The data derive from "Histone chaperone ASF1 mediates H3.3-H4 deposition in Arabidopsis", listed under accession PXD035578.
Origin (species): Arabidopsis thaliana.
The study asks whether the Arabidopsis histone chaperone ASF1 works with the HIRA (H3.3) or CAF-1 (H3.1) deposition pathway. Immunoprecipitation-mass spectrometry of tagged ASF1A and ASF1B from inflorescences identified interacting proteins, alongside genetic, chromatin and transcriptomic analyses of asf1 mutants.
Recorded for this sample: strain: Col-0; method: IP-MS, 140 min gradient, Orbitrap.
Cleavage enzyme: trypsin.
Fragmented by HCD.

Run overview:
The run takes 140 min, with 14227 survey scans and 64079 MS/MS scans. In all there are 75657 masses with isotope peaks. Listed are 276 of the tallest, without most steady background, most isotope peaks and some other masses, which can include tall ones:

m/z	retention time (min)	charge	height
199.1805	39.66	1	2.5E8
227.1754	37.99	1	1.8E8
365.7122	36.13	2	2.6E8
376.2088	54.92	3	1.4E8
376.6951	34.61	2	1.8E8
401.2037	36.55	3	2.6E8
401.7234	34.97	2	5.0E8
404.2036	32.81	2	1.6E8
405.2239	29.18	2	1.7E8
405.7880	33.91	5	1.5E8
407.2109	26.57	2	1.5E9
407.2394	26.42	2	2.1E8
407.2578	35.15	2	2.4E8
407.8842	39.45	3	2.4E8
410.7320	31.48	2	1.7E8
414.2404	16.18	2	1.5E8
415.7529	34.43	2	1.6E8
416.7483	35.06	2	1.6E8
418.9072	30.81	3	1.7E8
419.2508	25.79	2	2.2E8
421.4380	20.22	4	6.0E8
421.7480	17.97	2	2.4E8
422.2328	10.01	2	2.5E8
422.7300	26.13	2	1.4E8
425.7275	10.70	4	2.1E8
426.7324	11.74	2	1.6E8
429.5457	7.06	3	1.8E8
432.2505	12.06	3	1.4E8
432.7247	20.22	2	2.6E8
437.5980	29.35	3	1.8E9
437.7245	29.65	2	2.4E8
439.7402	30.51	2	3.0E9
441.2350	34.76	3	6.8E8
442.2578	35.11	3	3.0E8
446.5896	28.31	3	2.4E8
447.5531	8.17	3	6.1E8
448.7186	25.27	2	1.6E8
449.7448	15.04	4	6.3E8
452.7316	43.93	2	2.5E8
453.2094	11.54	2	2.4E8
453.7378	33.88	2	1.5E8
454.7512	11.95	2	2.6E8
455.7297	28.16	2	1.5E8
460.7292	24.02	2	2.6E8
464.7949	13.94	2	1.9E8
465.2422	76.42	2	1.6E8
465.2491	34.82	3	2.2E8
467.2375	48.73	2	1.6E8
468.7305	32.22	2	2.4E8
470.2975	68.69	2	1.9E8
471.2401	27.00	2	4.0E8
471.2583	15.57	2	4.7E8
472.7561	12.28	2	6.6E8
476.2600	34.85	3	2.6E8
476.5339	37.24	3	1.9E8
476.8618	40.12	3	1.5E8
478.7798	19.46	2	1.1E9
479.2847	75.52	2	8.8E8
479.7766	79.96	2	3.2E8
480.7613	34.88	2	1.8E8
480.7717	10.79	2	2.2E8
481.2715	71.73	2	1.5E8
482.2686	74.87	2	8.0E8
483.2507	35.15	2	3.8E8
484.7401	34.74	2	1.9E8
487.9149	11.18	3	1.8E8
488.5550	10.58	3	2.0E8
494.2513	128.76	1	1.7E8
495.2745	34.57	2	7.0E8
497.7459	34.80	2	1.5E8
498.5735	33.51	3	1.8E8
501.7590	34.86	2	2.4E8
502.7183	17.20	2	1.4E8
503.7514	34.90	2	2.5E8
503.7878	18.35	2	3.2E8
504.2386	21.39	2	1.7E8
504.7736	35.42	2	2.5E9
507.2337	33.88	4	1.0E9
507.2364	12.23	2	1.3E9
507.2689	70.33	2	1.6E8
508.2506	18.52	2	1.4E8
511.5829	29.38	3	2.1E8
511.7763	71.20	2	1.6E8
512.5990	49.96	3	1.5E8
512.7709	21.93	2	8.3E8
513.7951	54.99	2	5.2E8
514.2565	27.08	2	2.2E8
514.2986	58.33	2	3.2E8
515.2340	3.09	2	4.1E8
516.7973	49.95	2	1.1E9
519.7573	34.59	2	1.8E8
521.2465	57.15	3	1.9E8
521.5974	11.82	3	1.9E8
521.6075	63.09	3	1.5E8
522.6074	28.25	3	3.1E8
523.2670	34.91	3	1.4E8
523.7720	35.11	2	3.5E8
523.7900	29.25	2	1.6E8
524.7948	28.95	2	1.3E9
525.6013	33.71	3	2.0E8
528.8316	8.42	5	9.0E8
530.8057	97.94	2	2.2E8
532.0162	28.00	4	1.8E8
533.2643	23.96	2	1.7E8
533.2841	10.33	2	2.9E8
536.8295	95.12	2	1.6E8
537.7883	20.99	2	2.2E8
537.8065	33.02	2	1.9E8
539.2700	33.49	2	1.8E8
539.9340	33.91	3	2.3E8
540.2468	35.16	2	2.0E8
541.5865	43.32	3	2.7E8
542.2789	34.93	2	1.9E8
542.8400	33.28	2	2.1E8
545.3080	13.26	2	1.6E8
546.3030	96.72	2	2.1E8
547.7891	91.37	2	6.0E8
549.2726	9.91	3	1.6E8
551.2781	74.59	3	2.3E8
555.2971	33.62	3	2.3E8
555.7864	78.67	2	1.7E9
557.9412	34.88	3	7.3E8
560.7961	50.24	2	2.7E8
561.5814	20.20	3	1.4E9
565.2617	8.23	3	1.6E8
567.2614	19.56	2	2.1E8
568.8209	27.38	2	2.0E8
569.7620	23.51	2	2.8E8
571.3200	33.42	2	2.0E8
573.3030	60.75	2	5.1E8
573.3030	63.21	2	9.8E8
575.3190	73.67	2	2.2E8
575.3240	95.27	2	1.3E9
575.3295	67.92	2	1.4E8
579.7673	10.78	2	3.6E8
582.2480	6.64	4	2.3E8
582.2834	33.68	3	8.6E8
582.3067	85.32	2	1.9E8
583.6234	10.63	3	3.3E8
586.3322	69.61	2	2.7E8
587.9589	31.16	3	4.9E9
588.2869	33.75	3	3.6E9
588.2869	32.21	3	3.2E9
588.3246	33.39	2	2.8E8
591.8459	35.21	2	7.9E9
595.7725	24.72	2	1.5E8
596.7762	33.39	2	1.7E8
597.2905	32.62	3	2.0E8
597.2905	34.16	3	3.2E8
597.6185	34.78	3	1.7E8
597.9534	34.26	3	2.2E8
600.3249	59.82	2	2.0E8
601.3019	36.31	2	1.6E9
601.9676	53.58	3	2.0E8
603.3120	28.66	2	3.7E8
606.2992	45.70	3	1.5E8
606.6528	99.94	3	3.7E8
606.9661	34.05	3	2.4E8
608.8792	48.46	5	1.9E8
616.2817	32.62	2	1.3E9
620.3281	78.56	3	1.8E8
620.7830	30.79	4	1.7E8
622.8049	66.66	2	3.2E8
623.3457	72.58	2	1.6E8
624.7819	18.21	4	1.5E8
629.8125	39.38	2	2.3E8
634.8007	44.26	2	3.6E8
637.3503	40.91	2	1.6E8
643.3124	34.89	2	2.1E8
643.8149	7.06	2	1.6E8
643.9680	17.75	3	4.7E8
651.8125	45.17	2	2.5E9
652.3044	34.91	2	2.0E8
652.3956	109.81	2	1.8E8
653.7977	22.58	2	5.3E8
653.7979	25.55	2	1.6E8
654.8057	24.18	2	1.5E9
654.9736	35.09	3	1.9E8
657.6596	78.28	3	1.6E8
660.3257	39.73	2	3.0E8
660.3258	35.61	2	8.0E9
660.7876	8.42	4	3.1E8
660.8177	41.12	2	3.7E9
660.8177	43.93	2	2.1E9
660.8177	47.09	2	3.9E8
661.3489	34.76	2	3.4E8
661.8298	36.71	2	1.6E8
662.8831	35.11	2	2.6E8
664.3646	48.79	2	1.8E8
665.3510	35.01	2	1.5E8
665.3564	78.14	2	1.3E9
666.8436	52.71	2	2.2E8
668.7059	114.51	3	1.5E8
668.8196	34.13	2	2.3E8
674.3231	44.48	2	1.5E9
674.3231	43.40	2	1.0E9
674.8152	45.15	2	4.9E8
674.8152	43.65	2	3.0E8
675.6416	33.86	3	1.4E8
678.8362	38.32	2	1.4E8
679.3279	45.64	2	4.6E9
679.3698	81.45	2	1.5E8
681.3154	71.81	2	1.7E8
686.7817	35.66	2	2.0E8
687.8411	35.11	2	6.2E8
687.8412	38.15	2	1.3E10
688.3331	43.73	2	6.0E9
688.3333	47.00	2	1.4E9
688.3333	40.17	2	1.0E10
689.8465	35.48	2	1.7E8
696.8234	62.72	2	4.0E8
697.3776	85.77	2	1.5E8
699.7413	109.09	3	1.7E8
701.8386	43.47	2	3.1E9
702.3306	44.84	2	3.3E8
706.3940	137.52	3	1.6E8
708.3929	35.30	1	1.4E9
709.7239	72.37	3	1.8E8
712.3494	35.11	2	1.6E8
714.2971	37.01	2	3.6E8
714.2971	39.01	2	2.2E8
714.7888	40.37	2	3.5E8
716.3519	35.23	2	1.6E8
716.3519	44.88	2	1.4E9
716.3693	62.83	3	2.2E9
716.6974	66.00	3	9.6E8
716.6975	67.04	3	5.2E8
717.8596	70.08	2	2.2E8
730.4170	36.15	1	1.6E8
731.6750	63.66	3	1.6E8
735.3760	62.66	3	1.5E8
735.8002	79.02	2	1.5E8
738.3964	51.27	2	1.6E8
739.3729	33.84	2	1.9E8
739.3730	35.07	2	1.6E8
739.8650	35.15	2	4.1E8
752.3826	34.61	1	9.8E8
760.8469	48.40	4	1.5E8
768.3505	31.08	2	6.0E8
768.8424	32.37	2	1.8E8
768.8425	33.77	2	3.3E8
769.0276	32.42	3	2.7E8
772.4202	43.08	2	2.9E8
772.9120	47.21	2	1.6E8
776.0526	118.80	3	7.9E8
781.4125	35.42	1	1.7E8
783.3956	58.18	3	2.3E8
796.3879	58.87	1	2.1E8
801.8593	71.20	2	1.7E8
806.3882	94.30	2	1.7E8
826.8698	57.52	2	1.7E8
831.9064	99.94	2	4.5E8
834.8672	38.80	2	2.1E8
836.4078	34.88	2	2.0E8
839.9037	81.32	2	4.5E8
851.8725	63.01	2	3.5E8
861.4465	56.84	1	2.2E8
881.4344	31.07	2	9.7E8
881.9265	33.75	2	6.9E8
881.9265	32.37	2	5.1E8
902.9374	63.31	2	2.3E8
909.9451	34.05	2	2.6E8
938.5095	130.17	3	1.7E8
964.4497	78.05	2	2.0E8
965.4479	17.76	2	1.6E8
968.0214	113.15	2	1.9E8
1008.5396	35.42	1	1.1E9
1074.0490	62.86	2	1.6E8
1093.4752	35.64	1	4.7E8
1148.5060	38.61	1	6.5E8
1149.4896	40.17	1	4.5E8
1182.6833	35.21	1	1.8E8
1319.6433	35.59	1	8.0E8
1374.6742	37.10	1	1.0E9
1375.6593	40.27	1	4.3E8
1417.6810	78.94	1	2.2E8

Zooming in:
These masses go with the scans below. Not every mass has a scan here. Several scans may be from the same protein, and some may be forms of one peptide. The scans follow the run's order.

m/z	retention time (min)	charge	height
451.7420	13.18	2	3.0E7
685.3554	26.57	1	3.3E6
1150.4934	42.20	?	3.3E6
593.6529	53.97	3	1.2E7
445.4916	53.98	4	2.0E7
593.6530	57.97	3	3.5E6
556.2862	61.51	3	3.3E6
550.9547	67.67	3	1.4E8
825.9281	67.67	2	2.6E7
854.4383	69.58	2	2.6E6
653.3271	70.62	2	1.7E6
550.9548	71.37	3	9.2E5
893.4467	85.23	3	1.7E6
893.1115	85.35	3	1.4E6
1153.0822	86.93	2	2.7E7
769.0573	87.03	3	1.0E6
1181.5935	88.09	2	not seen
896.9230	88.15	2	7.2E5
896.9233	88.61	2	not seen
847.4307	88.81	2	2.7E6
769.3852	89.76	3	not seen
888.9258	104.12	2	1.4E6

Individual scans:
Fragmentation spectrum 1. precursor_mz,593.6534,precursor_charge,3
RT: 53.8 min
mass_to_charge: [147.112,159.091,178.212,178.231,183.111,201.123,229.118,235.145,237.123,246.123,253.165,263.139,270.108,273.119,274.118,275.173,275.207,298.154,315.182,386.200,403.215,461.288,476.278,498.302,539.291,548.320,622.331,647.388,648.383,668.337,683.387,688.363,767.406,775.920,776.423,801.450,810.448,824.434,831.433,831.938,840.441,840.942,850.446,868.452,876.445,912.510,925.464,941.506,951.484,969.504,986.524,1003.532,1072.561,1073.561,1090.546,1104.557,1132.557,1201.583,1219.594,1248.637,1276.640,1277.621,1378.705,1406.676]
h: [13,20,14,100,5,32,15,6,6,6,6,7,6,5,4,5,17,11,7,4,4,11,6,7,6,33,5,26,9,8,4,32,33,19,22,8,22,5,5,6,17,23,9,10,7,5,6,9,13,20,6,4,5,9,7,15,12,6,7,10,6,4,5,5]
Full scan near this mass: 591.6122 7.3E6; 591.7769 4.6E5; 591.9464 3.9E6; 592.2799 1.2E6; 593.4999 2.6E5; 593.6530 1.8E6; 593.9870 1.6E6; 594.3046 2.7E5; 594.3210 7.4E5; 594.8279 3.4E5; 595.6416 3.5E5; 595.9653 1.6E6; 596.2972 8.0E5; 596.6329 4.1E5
Assignment: VELRPGDTTYVSWKK (confidence 0.99)
Protein: Ubinuclein-1 (UBN1, Q8RX78)
Fragment matches: 147.11 -> y1 | 159.09 -> imm W | 201.12 -> a2 | 229.12 -> b2 | 235.15 -> internal YV-CO | 246.12 -> internal SW-CO | 263.14 -> internal YV | 270.11 -> internal PGD | 274.12 -> internal SW | 275.21 -> y2 | 315.18 -> internal WK | 461.29 -> y3 | 498.30 -> b4 | 548.32 -> y4 | 647.39 -> y5 | 767.41 -> b7 | 775.92 -> y13++ | 776.42 -> y13++ 13C | 810.45 -> y6 | 831.43 -> y14-H2O++ | 831.94 -> y14-H2O++ 13C | 840.44 -> y14++ | 840.94 -> y14++ 13C | 850.45 -> b8-H2O | 868.45 -> b8 | 941.51 -> a9 | 951.48 -> b9-H2O | 969.50 -> b9 | 1132.56 -> b10

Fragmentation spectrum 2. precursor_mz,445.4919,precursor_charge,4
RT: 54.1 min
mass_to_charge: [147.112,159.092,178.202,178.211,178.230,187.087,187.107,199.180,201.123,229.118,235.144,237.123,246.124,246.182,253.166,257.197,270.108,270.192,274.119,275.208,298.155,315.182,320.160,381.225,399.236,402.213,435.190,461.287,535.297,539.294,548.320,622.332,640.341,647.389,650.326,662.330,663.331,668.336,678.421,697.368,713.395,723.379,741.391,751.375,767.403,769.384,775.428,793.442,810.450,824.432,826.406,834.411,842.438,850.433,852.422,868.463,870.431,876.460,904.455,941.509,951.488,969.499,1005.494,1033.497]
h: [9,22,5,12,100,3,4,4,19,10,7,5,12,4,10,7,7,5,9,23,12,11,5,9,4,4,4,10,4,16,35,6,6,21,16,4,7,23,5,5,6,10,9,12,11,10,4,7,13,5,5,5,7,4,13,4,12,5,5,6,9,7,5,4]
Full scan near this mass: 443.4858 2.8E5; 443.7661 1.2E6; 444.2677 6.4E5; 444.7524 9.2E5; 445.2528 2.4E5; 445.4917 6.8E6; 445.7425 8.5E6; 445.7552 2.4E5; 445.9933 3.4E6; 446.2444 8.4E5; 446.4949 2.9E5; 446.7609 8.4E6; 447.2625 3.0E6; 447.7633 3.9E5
Same neutral mass as scan 1, in a different charge state and at about the same time. Shared peaks include that scan's b7, b9, y1, y2, y3, y4, y5 and y6.
Assignment: VELRPGDTTYVSWKK (confidence 0.99)
Protein: Ubinuclein-1 (UBN1, Q8RX78)
Fragment matches: 147.11 -> y1 | 159.09 -> imm W | 201.12 -> a2 | 229.12 -> b2 | 257.20 -> y2-H2O | 270.11 -> internal PGD | 275.21 -> y2 | 381.23 -> internal ELR-H2O | 399.24 -> internal ELR | 402.21 -> internal SWK | 461.29 -> y3 | 548.32 -> y4 | 647.39 -> y5 | 767.40 -> b7 | 810.45 -> y6 | 850.43 -> b8-H2O | 941.51 -> a9 | 951.49 -> b9-H2O | 969.50 -> b9

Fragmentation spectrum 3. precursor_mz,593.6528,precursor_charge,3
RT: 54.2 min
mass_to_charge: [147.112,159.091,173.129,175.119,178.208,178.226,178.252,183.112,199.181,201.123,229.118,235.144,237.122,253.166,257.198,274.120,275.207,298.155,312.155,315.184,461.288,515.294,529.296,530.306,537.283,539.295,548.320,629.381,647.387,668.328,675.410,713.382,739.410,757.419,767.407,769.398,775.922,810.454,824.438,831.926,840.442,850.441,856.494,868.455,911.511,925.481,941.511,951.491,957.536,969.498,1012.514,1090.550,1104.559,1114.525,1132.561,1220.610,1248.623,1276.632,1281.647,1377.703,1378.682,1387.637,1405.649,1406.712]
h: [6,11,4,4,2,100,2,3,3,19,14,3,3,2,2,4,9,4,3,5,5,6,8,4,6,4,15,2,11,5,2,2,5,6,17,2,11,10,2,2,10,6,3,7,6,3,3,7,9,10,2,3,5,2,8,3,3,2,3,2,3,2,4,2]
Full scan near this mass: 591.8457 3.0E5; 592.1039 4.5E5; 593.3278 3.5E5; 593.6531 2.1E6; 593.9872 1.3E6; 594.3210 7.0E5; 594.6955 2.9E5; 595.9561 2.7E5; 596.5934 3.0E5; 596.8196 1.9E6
Same precursor as scan 1 and at about the same time. Shared peaks include that scan's y1, y2, y3, y4, y5, y6, y13++ and y14++.
Assignment: VELRPGDTTYVSWKK (confidence 0.99)
Protein: Ubinuclein-1 (UBN1, Q8RX78)
Fragment matches: 147.11 -> y1 | 159.09 -> imm W | 201.12 -> a2 | 229.12 -> b2 | 257.20 -> y2-H2O | 274.12 -> internal SW | 275.21 -> y2 | 315.18 -> internal WK | 461.29 -> y3 | 530.31 -> y4-H2O | 548.32 -> y4 | 629.38 -> y5-H2O | 647.39 -> y5 | 739.41 -> a7 | 767.41 -> b7 | 775.92 -> y13++ | 810.45 -> y6 | 831.93 -> y14-NH3++ | 840.44 -> y14++ | 850.44 -> b8-H2O | 868.46 -> b8 | 941.51 -> a9 | 951.49 -> b9-H2O | 969.50 -> b9 | 1132.56 -> b10 | 1281.65 -> y11

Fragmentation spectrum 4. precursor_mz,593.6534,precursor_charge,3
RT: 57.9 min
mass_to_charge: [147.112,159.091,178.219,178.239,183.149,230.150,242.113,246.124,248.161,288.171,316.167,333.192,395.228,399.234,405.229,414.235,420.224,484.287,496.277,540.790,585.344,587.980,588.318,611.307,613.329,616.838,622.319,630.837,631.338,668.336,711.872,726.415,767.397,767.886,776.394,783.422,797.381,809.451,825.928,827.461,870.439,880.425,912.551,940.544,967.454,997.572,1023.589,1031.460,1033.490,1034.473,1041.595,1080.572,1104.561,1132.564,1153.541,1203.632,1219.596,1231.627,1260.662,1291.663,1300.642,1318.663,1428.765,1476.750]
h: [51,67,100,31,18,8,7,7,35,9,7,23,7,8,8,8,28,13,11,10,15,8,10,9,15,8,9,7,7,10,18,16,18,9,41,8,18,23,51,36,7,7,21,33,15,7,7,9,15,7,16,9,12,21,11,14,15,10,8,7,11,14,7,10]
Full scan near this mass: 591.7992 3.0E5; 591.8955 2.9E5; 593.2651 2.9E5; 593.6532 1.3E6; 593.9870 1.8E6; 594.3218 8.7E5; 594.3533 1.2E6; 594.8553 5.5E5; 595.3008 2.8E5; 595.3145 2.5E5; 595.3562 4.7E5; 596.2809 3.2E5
Assignment: KVELRPGDTTYVSWK (confidence 0.99)
Protein: Ubinuclein-1 (UBN1, Q8RX78)
Fragment matches: 147.11 -> y1 | 159.09 -> imm W | 316.17 -> y2-NH3 | 333.19 -> y2 | 399.23 -> internal ELR | 420.22 -> y3 | 540.79 -> b10-NH3++ | 587.98 -> precursor-NH3+++ | 588.32 -> precursor-NH3+++ 13C | 622.32 -> b11-NH3++ | 630.84 -> b11++ | 631.34 -> b11++ 13C | 711.87 -> y12++ | 767.89 -> y13-NH3++ | 776.39 -> y13++ | 825.93 -> y14++ | 1080.57 -> b10-NH3 | 1260.66 -> b11

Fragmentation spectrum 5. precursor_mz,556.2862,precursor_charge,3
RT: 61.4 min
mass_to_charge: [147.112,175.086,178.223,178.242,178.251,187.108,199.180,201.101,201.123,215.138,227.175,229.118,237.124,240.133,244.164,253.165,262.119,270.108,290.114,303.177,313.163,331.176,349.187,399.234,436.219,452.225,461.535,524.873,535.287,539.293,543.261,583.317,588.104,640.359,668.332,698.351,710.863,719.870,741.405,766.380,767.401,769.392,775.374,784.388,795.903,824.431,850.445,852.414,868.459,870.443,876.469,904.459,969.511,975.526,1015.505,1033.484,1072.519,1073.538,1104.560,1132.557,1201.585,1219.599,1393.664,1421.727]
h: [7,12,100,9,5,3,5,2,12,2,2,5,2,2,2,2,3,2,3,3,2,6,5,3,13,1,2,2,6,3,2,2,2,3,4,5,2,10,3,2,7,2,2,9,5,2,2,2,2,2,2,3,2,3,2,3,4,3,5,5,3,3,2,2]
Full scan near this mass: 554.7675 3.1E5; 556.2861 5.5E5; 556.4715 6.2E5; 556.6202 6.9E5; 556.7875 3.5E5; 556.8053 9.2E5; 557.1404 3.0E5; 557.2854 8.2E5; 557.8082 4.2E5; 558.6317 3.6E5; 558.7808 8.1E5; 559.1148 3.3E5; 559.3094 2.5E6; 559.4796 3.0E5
Against scan 3, this peptide measures about 112.10 Da lighter. Shared peaks include that scan's b2, b7, b8, b9, b10 and y1. Moved by the same mass, divided by the ion's charge: that scan's y3 to 349.19 (y2 here), y4 to 436.22 (y3 here), y5 to 535.29 (y4 here), y6 to 698.35 (y5 here), y13++ to 719.87 (y12++ here).
Assignment: VELRPGDTTYVSW(+15.99)K (confidence 0.90)
Protein: Ubinuclein-1 (UBN1, Q8RX78)
Fragment matches: 147.11 -> y1 | 201.12 -> a2 | 229.12 -> b2 | 270.11 -> internal PGD | 331.18 -> y2-H2O | 349.19 -> y2 | 399.23 -> internal ELR | 436.22 -> y3 | 535.29 -> y4 | 698.35 -> y5 | 710.86 -> y12-H2O++ | 719.87 -> y12++ | 767.40 -> b7 | 784.39 -> y13++ | 850.45 -> b8-H2O | 868.46 -> b8 | 969.51 -> b9 | 1132.56 -> b10

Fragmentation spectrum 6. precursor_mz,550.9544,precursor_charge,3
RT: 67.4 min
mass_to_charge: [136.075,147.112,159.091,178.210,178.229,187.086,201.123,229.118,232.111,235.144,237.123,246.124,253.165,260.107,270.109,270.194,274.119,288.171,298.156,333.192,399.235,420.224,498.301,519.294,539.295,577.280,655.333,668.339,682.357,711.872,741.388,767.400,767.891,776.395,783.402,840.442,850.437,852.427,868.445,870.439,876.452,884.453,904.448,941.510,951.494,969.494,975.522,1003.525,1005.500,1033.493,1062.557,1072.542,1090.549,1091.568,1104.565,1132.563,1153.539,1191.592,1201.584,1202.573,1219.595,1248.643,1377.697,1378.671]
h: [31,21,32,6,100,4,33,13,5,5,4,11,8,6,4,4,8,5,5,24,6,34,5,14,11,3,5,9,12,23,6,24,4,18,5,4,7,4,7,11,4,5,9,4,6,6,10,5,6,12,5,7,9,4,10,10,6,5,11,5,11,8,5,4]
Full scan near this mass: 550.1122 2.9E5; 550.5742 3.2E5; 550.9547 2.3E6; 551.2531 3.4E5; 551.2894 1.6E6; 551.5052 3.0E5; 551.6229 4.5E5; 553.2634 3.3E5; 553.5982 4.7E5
Compared with scan 5, this peptide measures about 16.00 Da lighter. Shared peaks include that scan's b2, b7, b8, b9, b10 and y1. Shifted by that mass, divided by the ion's charge: scan 5's y2 to 333.19, y3 to 420.22, y4 to 519.29, y5 to 682.36, y12++ to 711.87.
Assignment: VELRPGDTTYVSWK (confidence 0.99)
Protein: Ubinuclein-1 (UBN1, Q8RX78)
Fragment matches: 136.08 -> imm Y | 147.11 -> y1 | 159.09 -> imm W | 201.12 -> a2 | 229.12 -> b2 | 246.12 -> internal SW-CO | 270.11 -> internal PGD | 270.19 -> internal LR | 274.12 -> internal SW | 333.19 -> y2 | 399.24 -> internal ELR | 420.22 -> y3 | 498.30 -> b4 | 519.29 -> y4 | 577.28 -> y10++ | 655.33 -> y11++ | 682.36 -> y5 | 711.87 -> y12++ | 767.40 -> b7 | 776.40 -> y13++ | 783.40 -> y6 | 850.44 -> b8-H2O | 868.45 -> b8 | 884.45 -> y7 | 941.51 -> a9 | 951.49 -> b9-H2O | 969.49 -> b9 | 1104.57 -> a10 | 1132.56 -> b10 | 1153.54 -> y10

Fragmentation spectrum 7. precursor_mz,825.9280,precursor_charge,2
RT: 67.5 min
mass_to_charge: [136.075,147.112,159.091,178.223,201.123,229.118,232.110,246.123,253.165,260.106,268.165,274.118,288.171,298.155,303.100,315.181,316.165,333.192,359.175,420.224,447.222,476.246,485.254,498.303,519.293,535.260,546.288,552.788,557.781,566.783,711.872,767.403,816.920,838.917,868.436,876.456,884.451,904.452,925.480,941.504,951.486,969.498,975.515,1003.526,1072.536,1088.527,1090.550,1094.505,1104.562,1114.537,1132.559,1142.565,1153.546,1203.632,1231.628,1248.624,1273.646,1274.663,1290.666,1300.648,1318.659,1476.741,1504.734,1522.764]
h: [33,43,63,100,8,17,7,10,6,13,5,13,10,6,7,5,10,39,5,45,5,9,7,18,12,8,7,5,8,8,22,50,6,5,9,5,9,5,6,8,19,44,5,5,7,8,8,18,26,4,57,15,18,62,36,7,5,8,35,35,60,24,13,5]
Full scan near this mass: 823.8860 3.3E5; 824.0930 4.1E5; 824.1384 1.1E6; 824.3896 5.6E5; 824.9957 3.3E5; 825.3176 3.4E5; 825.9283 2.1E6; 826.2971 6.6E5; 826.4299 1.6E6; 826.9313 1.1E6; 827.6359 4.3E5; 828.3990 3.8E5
Same neutral mass as scan 6, in a different charge state and at about the same time. Recurring here: that scan's b10, y1, y2, y3, y4, y7, y10 and y12++.
Assignment: VELRPGDTTYVSWK (confidence 0.99)
Protein: Ubinuclein-1 (UBN1, Q8RX78)
Fragment matches: 136.08 -> imm Y | 147.11 -> y1 | 159.09 -> imm W | 201.12 -> a2 | 229.12 -> b2 | 246.12 -> internal SW-CO | 274.12 -> internal SW | 315.18 -> y2-H2O | 316.17 -> y2-NH3 | 333.19 -> y2 | 420.22 -> y3 | 476.25 -> b9-H2O++ | 485.25 -> b9++ | 498.30 -> b4 | 519.29 -> y4 | 557.78 -> b10-H2O++ | 566.78 -> b10++ | 711.87 -> y12++ | 767.40 -> b7 | 816.92 -> precursor-H2O++ | 884.45 -> y7 | 941.50 -> a9 | 951.49 -> b9-H2O | 969.50 -> b9 | 1104.56 -> a10 | 1132.56 -> b10 | 1153.55 -> y10 | 1203.63 -> a11 | 1231.63 -> b11 | 1290.67 -> a12 | 1300.65 -> b12-H2O | 1318.66 -> b12 | 1476.74 -> a13 | 1504.73 -> b13

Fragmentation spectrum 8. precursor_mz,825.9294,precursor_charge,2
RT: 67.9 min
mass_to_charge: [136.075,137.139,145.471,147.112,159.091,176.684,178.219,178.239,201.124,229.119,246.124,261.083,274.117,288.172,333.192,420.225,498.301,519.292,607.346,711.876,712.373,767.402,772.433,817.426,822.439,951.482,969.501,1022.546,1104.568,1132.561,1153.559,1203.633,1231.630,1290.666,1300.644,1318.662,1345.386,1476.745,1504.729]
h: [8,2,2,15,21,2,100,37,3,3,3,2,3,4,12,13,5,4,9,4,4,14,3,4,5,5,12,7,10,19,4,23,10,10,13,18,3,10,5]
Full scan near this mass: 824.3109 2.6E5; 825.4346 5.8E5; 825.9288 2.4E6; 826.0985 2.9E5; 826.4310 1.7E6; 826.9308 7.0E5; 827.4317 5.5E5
The same precursor as scan 7 and at about the same time. The peaks in common include scan 7's b12, b13, y1, y2, y3, y4, y10 and y12++.
Assignment: VELRPGDTTYVSWK (confidence 0.99)
Protein: Ubinuclein-1 (UBN1, Q8RX78)
Fragment matches: 136.08 -> imm Y | 147.11 -> y1 | 159.09 -> imm W | 201.12 -> a2 | 229.12 -> b2 | 246.12 -> internal SW-CO | 274.12 -> internal SW | 333.19 -> y2 | 420.23 -> y3 | 498.30 -> b4 | 519.29 -> y4 | 711.88 -> y12++ | 712.37 -> y12++ 13C | 767.40 -> b7 | 951.48 -> b9-H2O | 969.50 -> b9 | 1104.57 -> a10 | 1132.56 -> b10 | 1153.56 -> y10 | 1203.63 -> a11 | 1231.63 -> b11 | 1290.67 -> a12 | 1300.64 -> b12-H2O | 1318.66 -> b12 | 1476.75 -> a13 | 1504.73 -> b13

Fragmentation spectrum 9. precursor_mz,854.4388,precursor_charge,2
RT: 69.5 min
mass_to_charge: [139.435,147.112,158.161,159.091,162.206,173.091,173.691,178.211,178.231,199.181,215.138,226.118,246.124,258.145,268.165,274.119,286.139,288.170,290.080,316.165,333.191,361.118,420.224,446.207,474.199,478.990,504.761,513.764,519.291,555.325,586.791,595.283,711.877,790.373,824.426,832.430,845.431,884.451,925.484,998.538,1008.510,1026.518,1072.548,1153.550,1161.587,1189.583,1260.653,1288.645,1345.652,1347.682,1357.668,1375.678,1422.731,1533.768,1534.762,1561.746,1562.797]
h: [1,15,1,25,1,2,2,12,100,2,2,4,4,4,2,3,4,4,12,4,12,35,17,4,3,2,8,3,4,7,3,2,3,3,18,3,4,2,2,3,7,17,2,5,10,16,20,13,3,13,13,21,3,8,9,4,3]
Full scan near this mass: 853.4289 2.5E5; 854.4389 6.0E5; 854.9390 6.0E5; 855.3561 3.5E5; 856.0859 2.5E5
Against scan 8, this peptide measures about 57.02 Da heavier. Shared peaks include that scan's y1, y2, y3, y4, y10 and y12++. Shifted by that mass: that scan's b2 to 286.14, b4 to 555.33, b7 to 824.43, b9 to 1026.52, b10 to 1189.58.
Assignment: (+57.02)-VELRPGDTTYVSWK (confidence 0.65)
Protein: Ubinuclein-1 (UBN1, Q8RX78), if the peptide is right
Fragment matches: 147.11 -> y1 | 159.09 -> imm W | 246.12 -> internal SW-CO | 258.15 -> a2 | 274.12 -> internal SW | 286.14 -> b2 | 316.17 -> y2-NH3 | 333.19 -> y2 | 420.22 -> y3 | 504.76 -> b9-H2O++ | 513.76 -> b9++ | 519.29 -> y4 | 555.33 -> b4 | 711.88 -> y12++ | 824.43 -> b7 | 845.43 -> precursor-H2O++ | 884.45 -> y7 | 1008.51 -> b9-H2O | 1026.52 -> b9 | 1153.55 -> y10 | 1161.59 -> a10 | 1189.58 -> b10 | 1260.65 -> a11 | 1288.65 -> b11 | 1347.68 -> a12 | 1357.67 -> b12-H2O | 1375.68 -> b12 | 1422.73 -> y12 | 1533.77 -> y13-H2O | 1534.76 -> y13-NH3 | 1561.75 -> b13

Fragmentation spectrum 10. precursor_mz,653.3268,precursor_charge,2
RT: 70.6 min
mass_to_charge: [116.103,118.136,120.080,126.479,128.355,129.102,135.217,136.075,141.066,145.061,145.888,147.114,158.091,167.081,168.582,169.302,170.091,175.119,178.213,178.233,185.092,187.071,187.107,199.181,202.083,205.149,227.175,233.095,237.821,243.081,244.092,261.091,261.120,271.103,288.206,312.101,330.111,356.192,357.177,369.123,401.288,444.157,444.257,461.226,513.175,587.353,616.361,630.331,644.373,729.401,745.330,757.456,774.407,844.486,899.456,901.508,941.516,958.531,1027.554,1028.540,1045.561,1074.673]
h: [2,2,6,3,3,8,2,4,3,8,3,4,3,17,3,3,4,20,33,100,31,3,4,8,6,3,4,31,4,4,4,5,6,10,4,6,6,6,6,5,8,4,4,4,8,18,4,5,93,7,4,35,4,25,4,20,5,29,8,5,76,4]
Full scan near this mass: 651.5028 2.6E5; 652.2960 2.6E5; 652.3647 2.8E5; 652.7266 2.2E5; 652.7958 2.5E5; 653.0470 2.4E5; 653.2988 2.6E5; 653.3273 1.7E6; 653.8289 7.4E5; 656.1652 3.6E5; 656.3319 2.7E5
Assignment: EMSGGSIGGELLR (confidence 0.99)
Protein: Ubinuclein-1 (UBN1, Q8RX78)
Fragment matches: 145.06 -> internal SG | 158.09 -> y1-NH3 | 175.12 -> y1 | 187.07 -> internal GE | 199.18 -> internal LL-CO | 202.08 -> internal SGG | 227.18 -> internal LL | 233.10 -> a2 | 243.08 -> b2-H2O | 244.09 -> internal GGE | 261.09 -> b2 | 288.21 -> y2 | 330.11 -> b3-H2O | 357.18 -> internal IGGE | 401.29 -> y3 | 444.16 -> b5-H2O | 587.35 -> y5 | 644.37 -> y6 | 757.46 -> y7 | 844.49 -> y8 | 901.51 -> y9 | 941.52 -> y10-NH3 | 958.53 -> y10 | 1027.55 -> y11-H2O | 1028.54 -> y11-NH3 | 1045.56 -> y11

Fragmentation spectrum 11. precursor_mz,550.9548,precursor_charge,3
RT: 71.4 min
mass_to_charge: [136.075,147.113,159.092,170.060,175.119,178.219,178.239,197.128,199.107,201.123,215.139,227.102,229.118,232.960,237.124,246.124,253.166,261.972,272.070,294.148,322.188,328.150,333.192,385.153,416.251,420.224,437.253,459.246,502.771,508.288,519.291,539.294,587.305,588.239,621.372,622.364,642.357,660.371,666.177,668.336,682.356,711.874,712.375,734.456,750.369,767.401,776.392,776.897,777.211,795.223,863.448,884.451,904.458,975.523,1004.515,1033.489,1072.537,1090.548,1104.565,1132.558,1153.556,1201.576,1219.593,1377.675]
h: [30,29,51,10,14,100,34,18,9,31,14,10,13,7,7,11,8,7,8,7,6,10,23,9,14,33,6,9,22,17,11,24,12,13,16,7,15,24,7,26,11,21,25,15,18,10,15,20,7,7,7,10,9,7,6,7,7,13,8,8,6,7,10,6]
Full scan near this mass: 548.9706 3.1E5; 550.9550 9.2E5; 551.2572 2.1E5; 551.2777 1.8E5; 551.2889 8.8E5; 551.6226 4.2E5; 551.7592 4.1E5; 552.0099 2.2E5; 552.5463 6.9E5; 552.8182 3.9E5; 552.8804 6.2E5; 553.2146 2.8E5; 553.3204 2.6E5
Same neutral mass as scan 7, in a different charge state, but 4 min later. Recurring here: that scan's b10, y1, y2, y3, y4, y7, y10 and y12++.
Assignment: VELRPGDTTYVSWK (confidence 0.99)
Protein: Ubinuclein-1 (UBN1, Q8RX78)
Fragment matches: 136.08 -> imm Y | 147.11 -> y1 | 159.09 -> imm W | 201.12 -> a2 | 229.12 -> b2 | 333.19 -> y2 | 420.22 -> y3 | 519.29 -> y4 | 682.36 -> y5 | 711.87 -> y12++ | 712.38 -> y12++ 13C | 767.40 -> b7 | 776.39 -> y13++ | 776.90 -> y13++ 13C | 884.45 -> y7 | 1104.57 -> a10 | 1132.56 -> b10 | 1153.56 -> y10

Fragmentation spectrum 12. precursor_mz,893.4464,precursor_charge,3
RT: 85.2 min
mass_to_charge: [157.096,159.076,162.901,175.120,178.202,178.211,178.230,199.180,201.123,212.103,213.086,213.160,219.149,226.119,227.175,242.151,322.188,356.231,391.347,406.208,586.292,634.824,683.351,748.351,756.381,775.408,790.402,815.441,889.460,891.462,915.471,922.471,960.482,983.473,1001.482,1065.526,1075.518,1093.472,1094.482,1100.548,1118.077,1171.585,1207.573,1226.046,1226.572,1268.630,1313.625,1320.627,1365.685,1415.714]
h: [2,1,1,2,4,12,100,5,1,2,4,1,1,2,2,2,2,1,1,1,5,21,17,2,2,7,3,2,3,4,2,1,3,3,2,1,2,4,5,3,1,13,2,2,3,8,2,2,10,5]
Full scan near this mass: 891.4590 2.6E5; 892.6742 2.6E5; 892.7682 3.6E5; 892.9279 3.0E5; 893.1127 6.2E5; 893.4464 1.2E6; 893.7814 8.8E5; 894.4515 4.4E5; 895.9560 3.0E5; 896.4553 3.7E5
Assignment: DAGKVN(+0.98)GLSASVPDPPPNANPNLEFR with an M+1 precursor (confidence 0.90)
Protein: Ubinuclein-1 (UBN1, Q8RX78)
Fragment matches: 159.08 -> a2 | 175.12 -> y1 | 226.12 -> y3++ | 322.19 -> y2 | 356.23 -> internal AGKV | 406.21 -> internal PPPN | 586.29 -> b6 | 634.82 -> y11++ | 683.35 -> y12++ | 756.38 -> b8 | 775.41 -> y6 | 889.46 -> y7 | 960.48 -> y8 | 983.47 -> b11-H2O | 1001.48 -> b11 | 1100.55 -> b12 | 1171.59 -> y10 | 1268.63 -> y11 | 1365.69 -> y12

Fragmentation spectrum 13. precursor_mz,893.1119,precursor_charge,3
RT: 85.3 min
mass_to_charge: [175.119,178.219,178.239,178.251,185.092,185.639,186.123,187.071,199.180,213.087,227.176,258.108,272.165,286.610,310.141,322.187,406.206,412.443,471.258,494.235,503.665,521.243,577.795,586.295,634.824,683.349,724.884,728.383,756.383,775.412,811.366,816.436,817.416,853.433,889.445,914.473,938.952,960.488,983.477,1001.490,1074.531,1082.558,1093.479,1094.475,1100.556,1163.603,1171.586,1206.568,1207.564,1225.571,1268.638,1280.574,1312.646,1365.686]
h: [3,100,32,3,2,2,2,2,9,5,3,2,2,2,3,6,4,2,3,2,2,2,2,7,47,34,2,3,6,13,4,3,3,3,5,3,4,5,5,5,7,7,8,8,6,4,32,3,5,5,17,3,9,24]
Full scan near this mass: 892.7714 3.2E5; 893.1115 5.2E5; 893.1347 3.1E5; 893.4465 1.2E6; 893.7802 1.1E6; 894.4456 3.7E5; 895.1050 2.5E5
Assignment: DAGKVN(+0.98)GLSASVPDPPPNANPNLEFR (confidence 0.95)
Protein: Ubinuclein-1 (UBN1, Q8RX78)
Fragment matches: 175.12 -> y1 | 185.09 -> internal PD-CO | 186.12 -> internal GK | 187.07 -> b2 | 213.09 -> internal PD | 310.14 -> internal PDP | 322.19 -> y2 | 406.21 -> internal PPPN | 471.26 -> b5 | 494.24 -> internal PPNAN | 634.82 -> y11++ | 683.35 -> y12++ | 756.38 -> b8 | 775.41 -> y6 | 889.45 -> y7 | 960.49 -> y8 | 983.48 -> b11-H2O | 1001.49 -> b11 | 1074.53 -> y9 | 1082.56 -> b12-H2O | 1100.56 -> b12 | 1171.59 -> y10 | 1268.64 -> y11 | 1312.65 -> b14 | 1365.69 -> y12

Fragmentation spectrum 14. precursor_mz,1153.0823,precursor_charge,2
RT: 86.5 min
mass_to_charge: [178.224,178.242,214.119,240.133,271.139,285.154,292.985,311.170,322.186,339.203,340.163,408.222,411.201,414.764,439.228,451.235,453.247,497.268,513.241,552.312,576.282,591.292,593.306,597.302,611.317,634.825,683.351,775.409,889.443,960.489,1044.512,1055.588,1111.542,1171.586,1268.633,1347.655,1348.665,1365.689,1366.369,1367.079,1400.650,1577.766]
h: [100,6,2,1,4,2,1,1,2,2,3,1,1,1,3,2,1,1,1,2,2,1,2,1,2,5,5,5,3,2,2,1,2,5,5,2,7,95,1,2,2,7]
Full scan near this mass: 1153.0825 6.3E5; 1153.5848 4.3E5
Relative to scan 13, the neutral mass is about 372.16 Da lighter. Shared peaks include that scan's y6, y7, y8, y10, y11, y11++, y12 and y12++.
Assignment: VNGLSASVPDPPPNANPNLEFR (confidence 0.99)
Protein: Ubinuclein-1 (UBN1, Q8RX78)
Fragment matches: 214.12 -> b2 | 271.14 -> b3 | 285.15 -> internal NGL | 322.19 -> y2 | 439.23 -> internal NPNL | 451.24 -> y3 | 453.25 -> b5-H2O | 591.29 -> internal PPPNAN | 611.32 -> b7-H2O | 634.83 -> y11++ | 683.35 -> y12++ | 775.41 -> y6 | 889.44 -> y7 | 960.49 -> y8 | 1171.59 -> y10 | 1268.63 -> y11 | 1348.67 -> y12-NH3 | 1365.69 -> y12 | 1577.77 -> y14

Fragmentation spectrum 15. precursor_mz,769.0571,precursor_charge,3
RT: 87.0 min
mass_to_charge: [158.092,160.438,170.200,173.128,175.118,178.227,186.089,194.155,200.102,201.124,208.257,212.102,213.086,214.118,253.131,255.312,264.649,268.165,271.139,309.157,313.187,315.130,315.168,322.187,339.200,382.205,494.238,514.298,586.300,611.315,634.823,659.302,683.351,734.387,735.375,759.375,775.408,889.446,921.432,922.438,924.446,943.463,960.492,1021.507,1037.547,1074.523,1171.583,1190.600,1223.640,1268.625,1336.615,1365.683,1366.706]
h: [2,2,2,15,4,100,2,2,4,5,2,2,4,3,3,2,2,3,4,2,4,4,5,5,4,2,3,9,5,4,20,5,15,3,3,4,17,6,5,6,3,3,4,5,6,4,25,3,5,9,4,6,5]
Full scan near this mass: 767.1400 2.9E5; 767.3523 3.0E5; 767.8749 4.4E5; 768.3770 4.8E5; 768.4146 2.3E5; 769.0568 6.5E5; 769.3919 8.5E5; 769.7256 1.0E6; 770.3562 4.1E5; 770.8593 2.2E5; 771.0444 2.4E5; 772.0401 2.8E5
Same neutral mass as scan 14, in a different charge state and at about the same time. The peaks in common include that scan's y6, y7, y8, y10, y11, y11++, y12 and y12++.
Assignment: VNGLSASVPDPPPNANPNLEFR (confidence 0.99)
Protein: Ubinuclein-1 (UBN1, Q8RX78)
Fragment matches: 158.09 -> y1-NH3 | 175.12 -> y1 | 214.12 -> b2 | 253.13 -> b3-H2O | 271.14 -> b3 | 309.16 -> internal PPN | 322.19 -> y2 | 494.24 -> internal PPNAN | 586.30 -> y10++ | 611.32 -> b7-H2O | 634.82 -> y11++ | 683.35 -> y12++ | 775.41 -> y6 | 889.45 -> y7 | 943.46 -> y8-NH3 | 960.49 -> y8 | 1037.55 -> b11 | 1074.52 -> y9 | 1171.58 -> y10 | 1268.63 -> y11 | 1365.68 -> y12

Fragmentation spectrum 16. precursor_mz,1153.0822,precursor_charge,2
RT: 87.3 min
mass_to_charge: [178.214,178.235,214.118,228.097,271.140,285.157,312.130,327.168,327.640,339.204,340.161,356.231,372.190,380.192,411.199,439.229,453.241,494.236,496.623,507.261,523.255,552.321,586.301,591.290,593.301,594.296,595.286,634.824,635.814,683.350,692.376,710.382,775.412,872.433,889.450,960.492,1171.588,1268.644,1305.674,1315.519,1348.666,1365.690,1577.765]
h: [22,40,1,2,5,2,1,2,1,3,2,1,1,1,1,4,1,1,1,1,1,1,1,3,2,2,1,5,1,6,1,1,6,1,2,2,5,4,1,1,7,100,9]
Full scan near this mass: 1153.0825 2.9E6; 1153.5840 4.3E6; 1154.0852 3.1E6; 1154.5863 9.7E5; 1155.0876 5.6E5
Same precursor as scan 14. The peaks in common include scan 14's y7, y8, y10, y11, y11++, y12, y12++ and y14.
Assignment: VNGLSASVPDPPPNANPNLEFR (confidence 0.90)
Protein: Ubinuclein-1 (UBN1, Q8RX78)
Fragment matches: 214.12 -> b2 | 271.14 -> b3 | 285.16 -> internal NGL | 372.19 -> internal NGLS | 380.19 -> internal PPNA | 439.23 -> internal NPNL | 453.24 -> b5-H2O | 494.24 -> internal PPNAN | 591.29 -> internal PPPNAN | 634.82 -> y11++ | 683.35 -> y12++ | 710.38 -> b8-H2O | 775.41 -> y6 | 872.43 -> y7-NH3 | 889.45 -> y7 | 960.49 -> y8 | 1171.59 -> y10 | 1268.64 -> y11 | 1348.67 -> y12-NH3 | 1365.69 -> y12 | 1577.77 -> y14

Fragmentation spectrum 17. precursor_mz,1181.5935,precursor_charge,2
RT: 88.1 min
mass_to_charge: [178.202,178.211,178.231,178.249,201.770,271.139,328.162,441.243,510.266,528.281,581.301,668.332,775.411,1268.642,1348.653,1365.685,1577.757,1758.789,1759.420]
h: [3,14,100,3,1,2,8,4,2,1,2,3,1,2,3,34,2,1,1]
Assignment: (+57.02)-VNGLSASVPDPPPNANPNLEFR (confidence 0.40)
Protein: Ubinuclein-1 (UBN1, Q8RX78), if the peptide is right
Fragment matches: 271.14 -> b2 | 328.16 -> b3 | 441.24 -> b4 | 510.27 -> b5-H2O | 528.28 -> b5 | 581.30 -> b6-H2O | 668.33 -> b7-H2O | 775.41 -> y6 | 1268.64 -> y11 | 1348.65 -> y12-NH3 | 1365.69 -> y12 | 1577.76 -> y14

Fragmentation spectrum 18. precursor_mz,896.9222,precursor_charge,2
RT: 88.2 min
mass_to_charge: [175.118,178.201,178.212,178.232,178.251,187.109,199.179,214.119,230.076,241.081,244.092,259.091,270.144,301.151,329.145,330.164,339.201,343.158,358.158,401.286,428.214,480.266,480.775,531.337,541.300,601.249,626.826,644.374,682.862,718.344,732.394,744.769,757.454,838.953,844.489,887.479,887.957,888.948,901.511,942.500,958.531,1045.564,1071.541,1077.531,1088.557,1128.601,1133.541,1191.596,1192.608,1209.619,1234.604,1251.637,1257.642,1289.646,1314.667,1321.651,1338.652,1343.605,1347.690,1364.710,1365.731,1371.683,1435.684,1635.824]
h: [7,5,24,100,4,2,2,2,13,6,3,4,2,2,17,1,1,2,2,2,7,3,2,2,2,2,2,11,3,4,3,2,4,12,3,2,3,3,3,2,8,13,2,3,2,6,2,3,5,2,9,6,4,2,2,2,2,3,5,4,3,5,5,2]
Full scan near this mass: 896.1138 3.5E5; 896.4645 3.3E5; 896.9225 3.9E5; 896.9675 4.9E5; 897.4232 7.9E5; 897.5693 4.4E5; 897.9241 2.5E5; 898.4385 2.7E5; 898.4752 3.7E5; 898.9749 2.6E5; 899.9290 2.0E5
Relative to scan 10, this peptide measures about 487.19 Da heavier. The peaks in common include that scan's y1, y3, y6, y7, y8, y9, y10 and y11.
Assignment: (+42.01)-SEVNEM(+15.99)SGGSIGGELLR (confidence 0.99)
Protein: Ubinuclein-1 (UBN1, Q8RX78)
Fragment matches: 175.12 -> y1 | 241.08 -> b2-H2O | 244.09 -> internal GGE | 259.09 -> b2 | 330.16 -> a3 | 343.16 -> internal EVN | 358.16 -> b3 | 401.29 -> y3 | 601.25 -> b5 | 644.37 -> y6 | 718.34 -> y14++ | 757.45 -> y7 | 844.49 -> y8 | 901.51 -> y9 | 958.53 -> y10 | 1045.56 -> y11 | 1128.60 -> y12-CH4SO | 1192.61 -> y12 | 1257.64 -> y13-CH4SO | 1321.65 -> y13 | 1371.68 -> y14-CH4SO | 1435.68 -> y14

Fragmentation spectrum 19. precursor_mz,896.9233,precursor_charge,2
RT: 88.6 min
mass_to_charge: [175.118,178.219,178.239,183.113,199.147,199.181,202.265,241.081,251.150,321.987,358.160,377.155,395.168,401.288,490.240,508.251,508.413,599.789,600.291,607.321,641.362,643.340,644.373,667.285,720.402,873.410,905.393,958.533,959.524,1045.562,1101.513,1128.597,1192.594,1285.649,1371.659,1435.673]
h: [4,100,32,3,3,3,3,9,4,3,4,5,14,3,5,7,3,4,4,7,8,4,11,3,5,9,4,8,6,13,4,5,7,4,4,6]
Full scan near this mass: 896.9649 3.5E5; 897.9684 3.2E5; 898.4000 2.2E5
Same precursor as scan 18 and at about the same time. Recurring here: that scan's b3, y1, y3, y6, y10, y11, y12 and y14.
Assignment: (+42.01)-SEVNEM(+15.99)SGGSIGGELLR (confidence 0.90)
Protein: Ubinuclein-1 (UBN1, Q8RX78)
Fragment matches: 175.12 -> y1 | 241.08 -> b2-H2O | 358.16 -> b3 | 401.29 -> y3 | 644.37 -> y6 | 958.53 -> y10 | 1045.56 -> y11 | 1128.60 -> y12-CH4SO | 1192.59 -> y12 | 1435.67 -> y14

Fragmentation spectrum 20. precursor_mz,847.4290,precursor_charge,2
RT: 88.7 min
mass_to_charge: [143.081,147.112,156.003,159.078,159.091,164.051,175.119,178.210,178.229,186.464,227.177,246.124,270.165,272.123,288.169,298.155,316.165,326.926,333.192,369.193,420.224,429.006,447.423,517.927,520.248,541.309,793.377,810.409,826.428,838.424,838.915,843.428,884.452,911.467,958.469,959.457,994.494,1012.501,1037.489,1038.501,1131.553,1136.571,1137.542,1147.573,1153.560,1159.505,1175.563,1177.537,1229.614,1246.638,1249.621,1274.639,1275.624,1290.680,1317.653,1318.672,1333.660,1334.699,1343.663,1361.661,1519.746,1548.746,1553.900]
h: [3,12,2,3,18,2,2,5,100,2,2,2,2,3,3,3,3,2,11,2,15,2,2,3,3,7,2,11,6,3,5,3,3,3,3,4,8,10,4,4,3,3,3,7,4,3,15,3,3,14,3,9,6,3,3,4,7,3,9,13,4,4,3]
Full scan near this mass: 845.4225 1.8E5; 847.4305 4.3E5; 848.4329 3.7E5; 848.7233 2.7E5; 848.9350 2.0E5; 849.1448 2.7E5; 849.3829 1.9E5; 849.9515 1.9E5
Against scan 8, this peptide measures about 43.00 Da heavier. Recurring here: that scan's y1, y2, y3 and y10. Moved by the same mass: scan 8's b2 to 272.12, b4 to 541.31, b7 to 810.41, b9 to 1012.50, b10 to 1175.56.
Assignment: (+43.01)-VELRPGDTTYVSWK (confidence 0.85)
Protein: Ubinuclein-1 (UBN1, Q8RX78)
Fragment matches: 143.08 -> b1 | 147.11 -> y1 | 159.09 -> imm W | 272.12 -> b2 | 316.17 -> y2-NH3 | 333.19 -> y2 | 420.22 -> y3 | 541.31 -> b4 | 793.38 -> b7-NH3 | 810.41 -> b7 | 838.42 -> precursor-H2O++ | 838.92 -> precursor-NH3++ | 884.45 -> y7 | 911.47 -> b8 | 994.49 -> b9-H2O | 1012.50 -> b9 | 1038.50 -> y9-H2O | 1147.57 -> a10 | 1153.56 -> y10 | 1175.56 -> b10 | 1246.64 -> a11 | 1274.64 -> b11 | 1343.66 -> b12-H2O | 1361.66 -> b12

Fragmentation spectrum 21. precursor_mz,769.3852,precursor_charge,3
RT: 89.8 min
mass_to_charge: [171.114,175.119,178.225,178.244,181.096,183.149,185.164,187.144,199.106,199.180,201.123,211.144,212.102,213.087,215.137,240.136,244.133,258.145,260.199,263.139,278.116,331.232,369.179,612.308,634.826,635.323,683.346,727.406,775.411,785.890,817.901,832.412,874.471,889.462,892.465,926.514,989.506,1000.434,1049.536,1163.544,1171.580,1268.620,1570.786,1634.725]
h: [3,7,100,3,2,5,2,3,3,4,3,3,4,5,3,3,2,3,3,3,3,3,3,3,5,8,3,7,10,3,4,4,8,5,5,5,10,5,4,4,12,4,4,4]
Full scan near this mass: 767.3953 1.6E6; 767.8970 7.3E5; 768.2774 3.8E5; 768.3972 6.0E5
Relative to scan 14, this peptide measures about 0.98 Da heavier. The peaks in common include scan 14's y6, y7, y10, y11, y11++ and y12++.
Assignment: VN(+0.98)GLSASVPDPPPNANPNLEFR (confidence 0.75)
Protein: Ubinuclein-1 (UBN1, Q8RX78), if the peptide is right
Fragment matches: 175.12 -> y1 | 244.13 -> a3 | 612.31 -> b7-H2O | 634.83 -> y11++ | 683.35 -> y12++ | 775.41 -> y6 | 889.46 -> y7 | 1171.58 -> y10 | 1268.62 -> y11

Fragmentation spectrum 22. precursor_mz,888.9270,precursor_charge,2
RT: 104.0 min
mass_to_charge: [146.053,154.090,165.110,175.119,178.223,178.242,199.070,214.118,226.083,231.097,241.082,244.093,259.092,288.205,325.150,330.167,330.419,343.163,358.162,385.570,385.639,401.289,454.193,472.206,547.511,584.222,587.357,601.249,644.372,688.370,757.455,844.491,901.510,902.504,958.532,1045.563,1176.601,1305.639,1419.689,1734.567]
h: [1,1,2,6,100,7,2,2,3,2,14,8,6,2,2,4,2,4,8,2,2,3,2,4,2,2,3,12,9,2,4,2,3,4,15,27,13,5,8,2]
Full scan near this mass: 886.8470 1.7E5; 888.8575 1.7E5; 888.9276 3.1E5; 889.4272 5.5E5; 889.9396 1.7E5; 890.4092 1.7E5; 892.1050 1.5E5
Relative to scan 18, the neutral mass is about 15.99 Da lighter. Shared peaks include that scan's y1, y3, y6, y7, y8, y9, y10 and y11. Moved by the same mass: that scan's y12 to 1176.60, y13 to 1305.64, y14 to 1419.69.
Assignment: (+42.01)-SEVNEMSGGSIGGELLR (confidence 0.99)
Protein: Ubinuclein-1 (UBN1, Q8RX78)
Fragment matches: 175.12 -> y1 | 214.12 -> internal VN | 226.08 -> internal NE-H2O | 231.10 -> a2 | 241.08 -> b2-H2O | 244.09 -> internal NE | 259.09 -> b2 | 288.21 -> y2 | 325.15 -> internal EVN-H2O | 330.17 -> a3 | 343.16 -> internal EVN | 358.16 -> b3 | 401.29 -> y3 | 454.19 -> b4-H2O | 472.21 -> b4 | 584.22 -> b5-NH3 | 587.36 -> y5 | 601.25 -> b5 | 644.37 -> y6 | 757.46 -> y7 | 844.49 -> y8 | 901.51 -> y9 | 958.53 -> y10 | 1045.56 -> y11 | 1176.60 -> y12 | 1305.64 -> y13 | 1419.69 -> y14

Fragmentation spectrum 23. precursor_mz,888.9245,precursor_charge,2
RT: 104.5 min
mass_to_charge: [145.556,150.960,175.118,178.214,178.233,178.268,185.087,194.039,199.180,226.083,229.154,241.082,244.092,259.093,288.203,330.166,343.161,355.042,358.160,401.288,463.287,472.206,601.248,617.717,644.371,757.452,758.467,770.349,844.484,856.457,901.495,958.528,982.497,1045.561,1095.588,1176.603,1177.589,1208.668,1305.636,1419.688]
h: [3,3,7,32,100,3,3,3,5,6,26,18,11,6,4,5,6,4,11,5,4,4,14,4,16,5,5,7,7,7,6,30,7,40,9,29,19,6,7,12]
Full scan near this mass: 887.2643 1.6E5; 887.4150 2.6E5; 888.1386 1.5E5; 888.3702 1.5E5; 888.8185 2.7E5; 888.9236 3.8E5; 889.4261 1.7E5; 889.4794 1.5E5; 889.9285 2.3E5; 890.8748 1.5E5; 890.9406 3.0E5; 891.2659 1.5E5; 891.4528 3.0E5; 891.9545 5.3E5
The same precursor as scan 22 and at about the same time. The peaks in common include that scan's y7, y8, y9, y10, y11, y12, y13 and y14.
Assignment: (+42.01)-SEVNEMSGGSIGGELLR (confidence 0.99)
Protein: Ubinuclein-1 (UBN1, Q8RX78)
Fragment matches: 175.12 -> y1 | 226.08 -> internal NE-H2O | 241.08 -> b2-H2O | 244.09 -> internal NE | 259.09 -> b2 | 288.20 -> y2 | 330.17 -> a3 | 343.16 -> internal EVN | 358.16 -> b3 | 401.29 -> y3 | 472.21 -> b4 | 601.25 -> b5 | 644.37 -> y6 | 757.45 -> y7 | 844.48 -> y8 | 901.50 -> y9 | 958.53 -> y10 | 1045.56 -> y11 | 1176.60 -> y12 | 1305.64 -> y13 | 1419.69 -> y14

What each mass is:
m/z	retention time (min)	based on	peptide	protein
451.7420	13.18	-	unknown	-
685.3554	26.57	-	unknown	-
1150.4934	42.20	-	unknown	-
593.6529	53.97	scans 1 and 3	VELRPGDTTYVSWKK	UBN1
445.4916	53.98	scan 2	VELRPGDTTYVSWKK	UBN1
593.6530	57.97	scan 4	KVELRPGDTTYVSWK	UBN1
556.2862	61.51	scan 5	VELRPGDTTYVSW(+15.99)K	UBN1
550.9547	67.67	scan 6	VELRPGDTTYVSWK	UBN1
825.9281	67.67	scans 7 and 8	VELRPGDTTYVSWK	UBN1
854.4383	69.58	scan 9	(+57.02)-VELRPGDTTYVSWK (uncertain)	UBN1, if the peptide is right
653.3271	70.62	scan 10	EMSGGSIGGELLR	UBN1
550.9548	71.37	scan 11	VELRPGDTTYVSWK	UBN1
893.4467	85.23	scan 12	DAGKVN(+0.98)GLSASVPDPPPNANPNLEFR with an M+1 precursor	UBN1
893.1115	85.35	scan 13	DAGKVN(+0.98)GLSASVPDPPPNANPNLEFR	UBN1
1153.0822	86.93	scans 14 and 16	VNGLSASVPDPPPNANPNLEFR	UBN1
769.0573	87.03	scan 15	VNGLSASVPDPPPNANPNLEFR	UBN1
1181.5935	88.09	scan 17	(+57.02)-VNGLSASVPDPPPNANPNLEFR (only a guess)	UBN1, if the peptide is right
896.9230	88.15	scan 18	(+42.01)-SEVNEM(+15.99)SGGSIGGELLR	UBN1
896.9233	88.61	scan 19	(+42.01)-SEVNEM(+15.99)SGGSIGGELLR	UBN1
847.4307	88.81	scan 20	(+43.01)-VELRPGDTTYVSWK	UBN1
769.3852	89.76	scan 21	VN(+0.98)GLSASVPDPPPNANPNLEFR (uncertain)	UBN1, if the peptide is right
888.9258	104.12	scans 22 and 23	(+42.01)-SEVNEMSGGSIGGELLR	UBN1

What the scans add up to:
- Scans 1, 2, 3, 4, 5, 6, 7, 8, 10, 11, 12, 13, 14, 15, 16, 18, 19, 20, 22 and 23: 7 peptides of Ubinuclein-1 (UBN1, Q8RX78). These scans cover residues 2-18, 33-48 and 52-77 of its 684 residues. Scans 9, 17 and 21 may belong here too.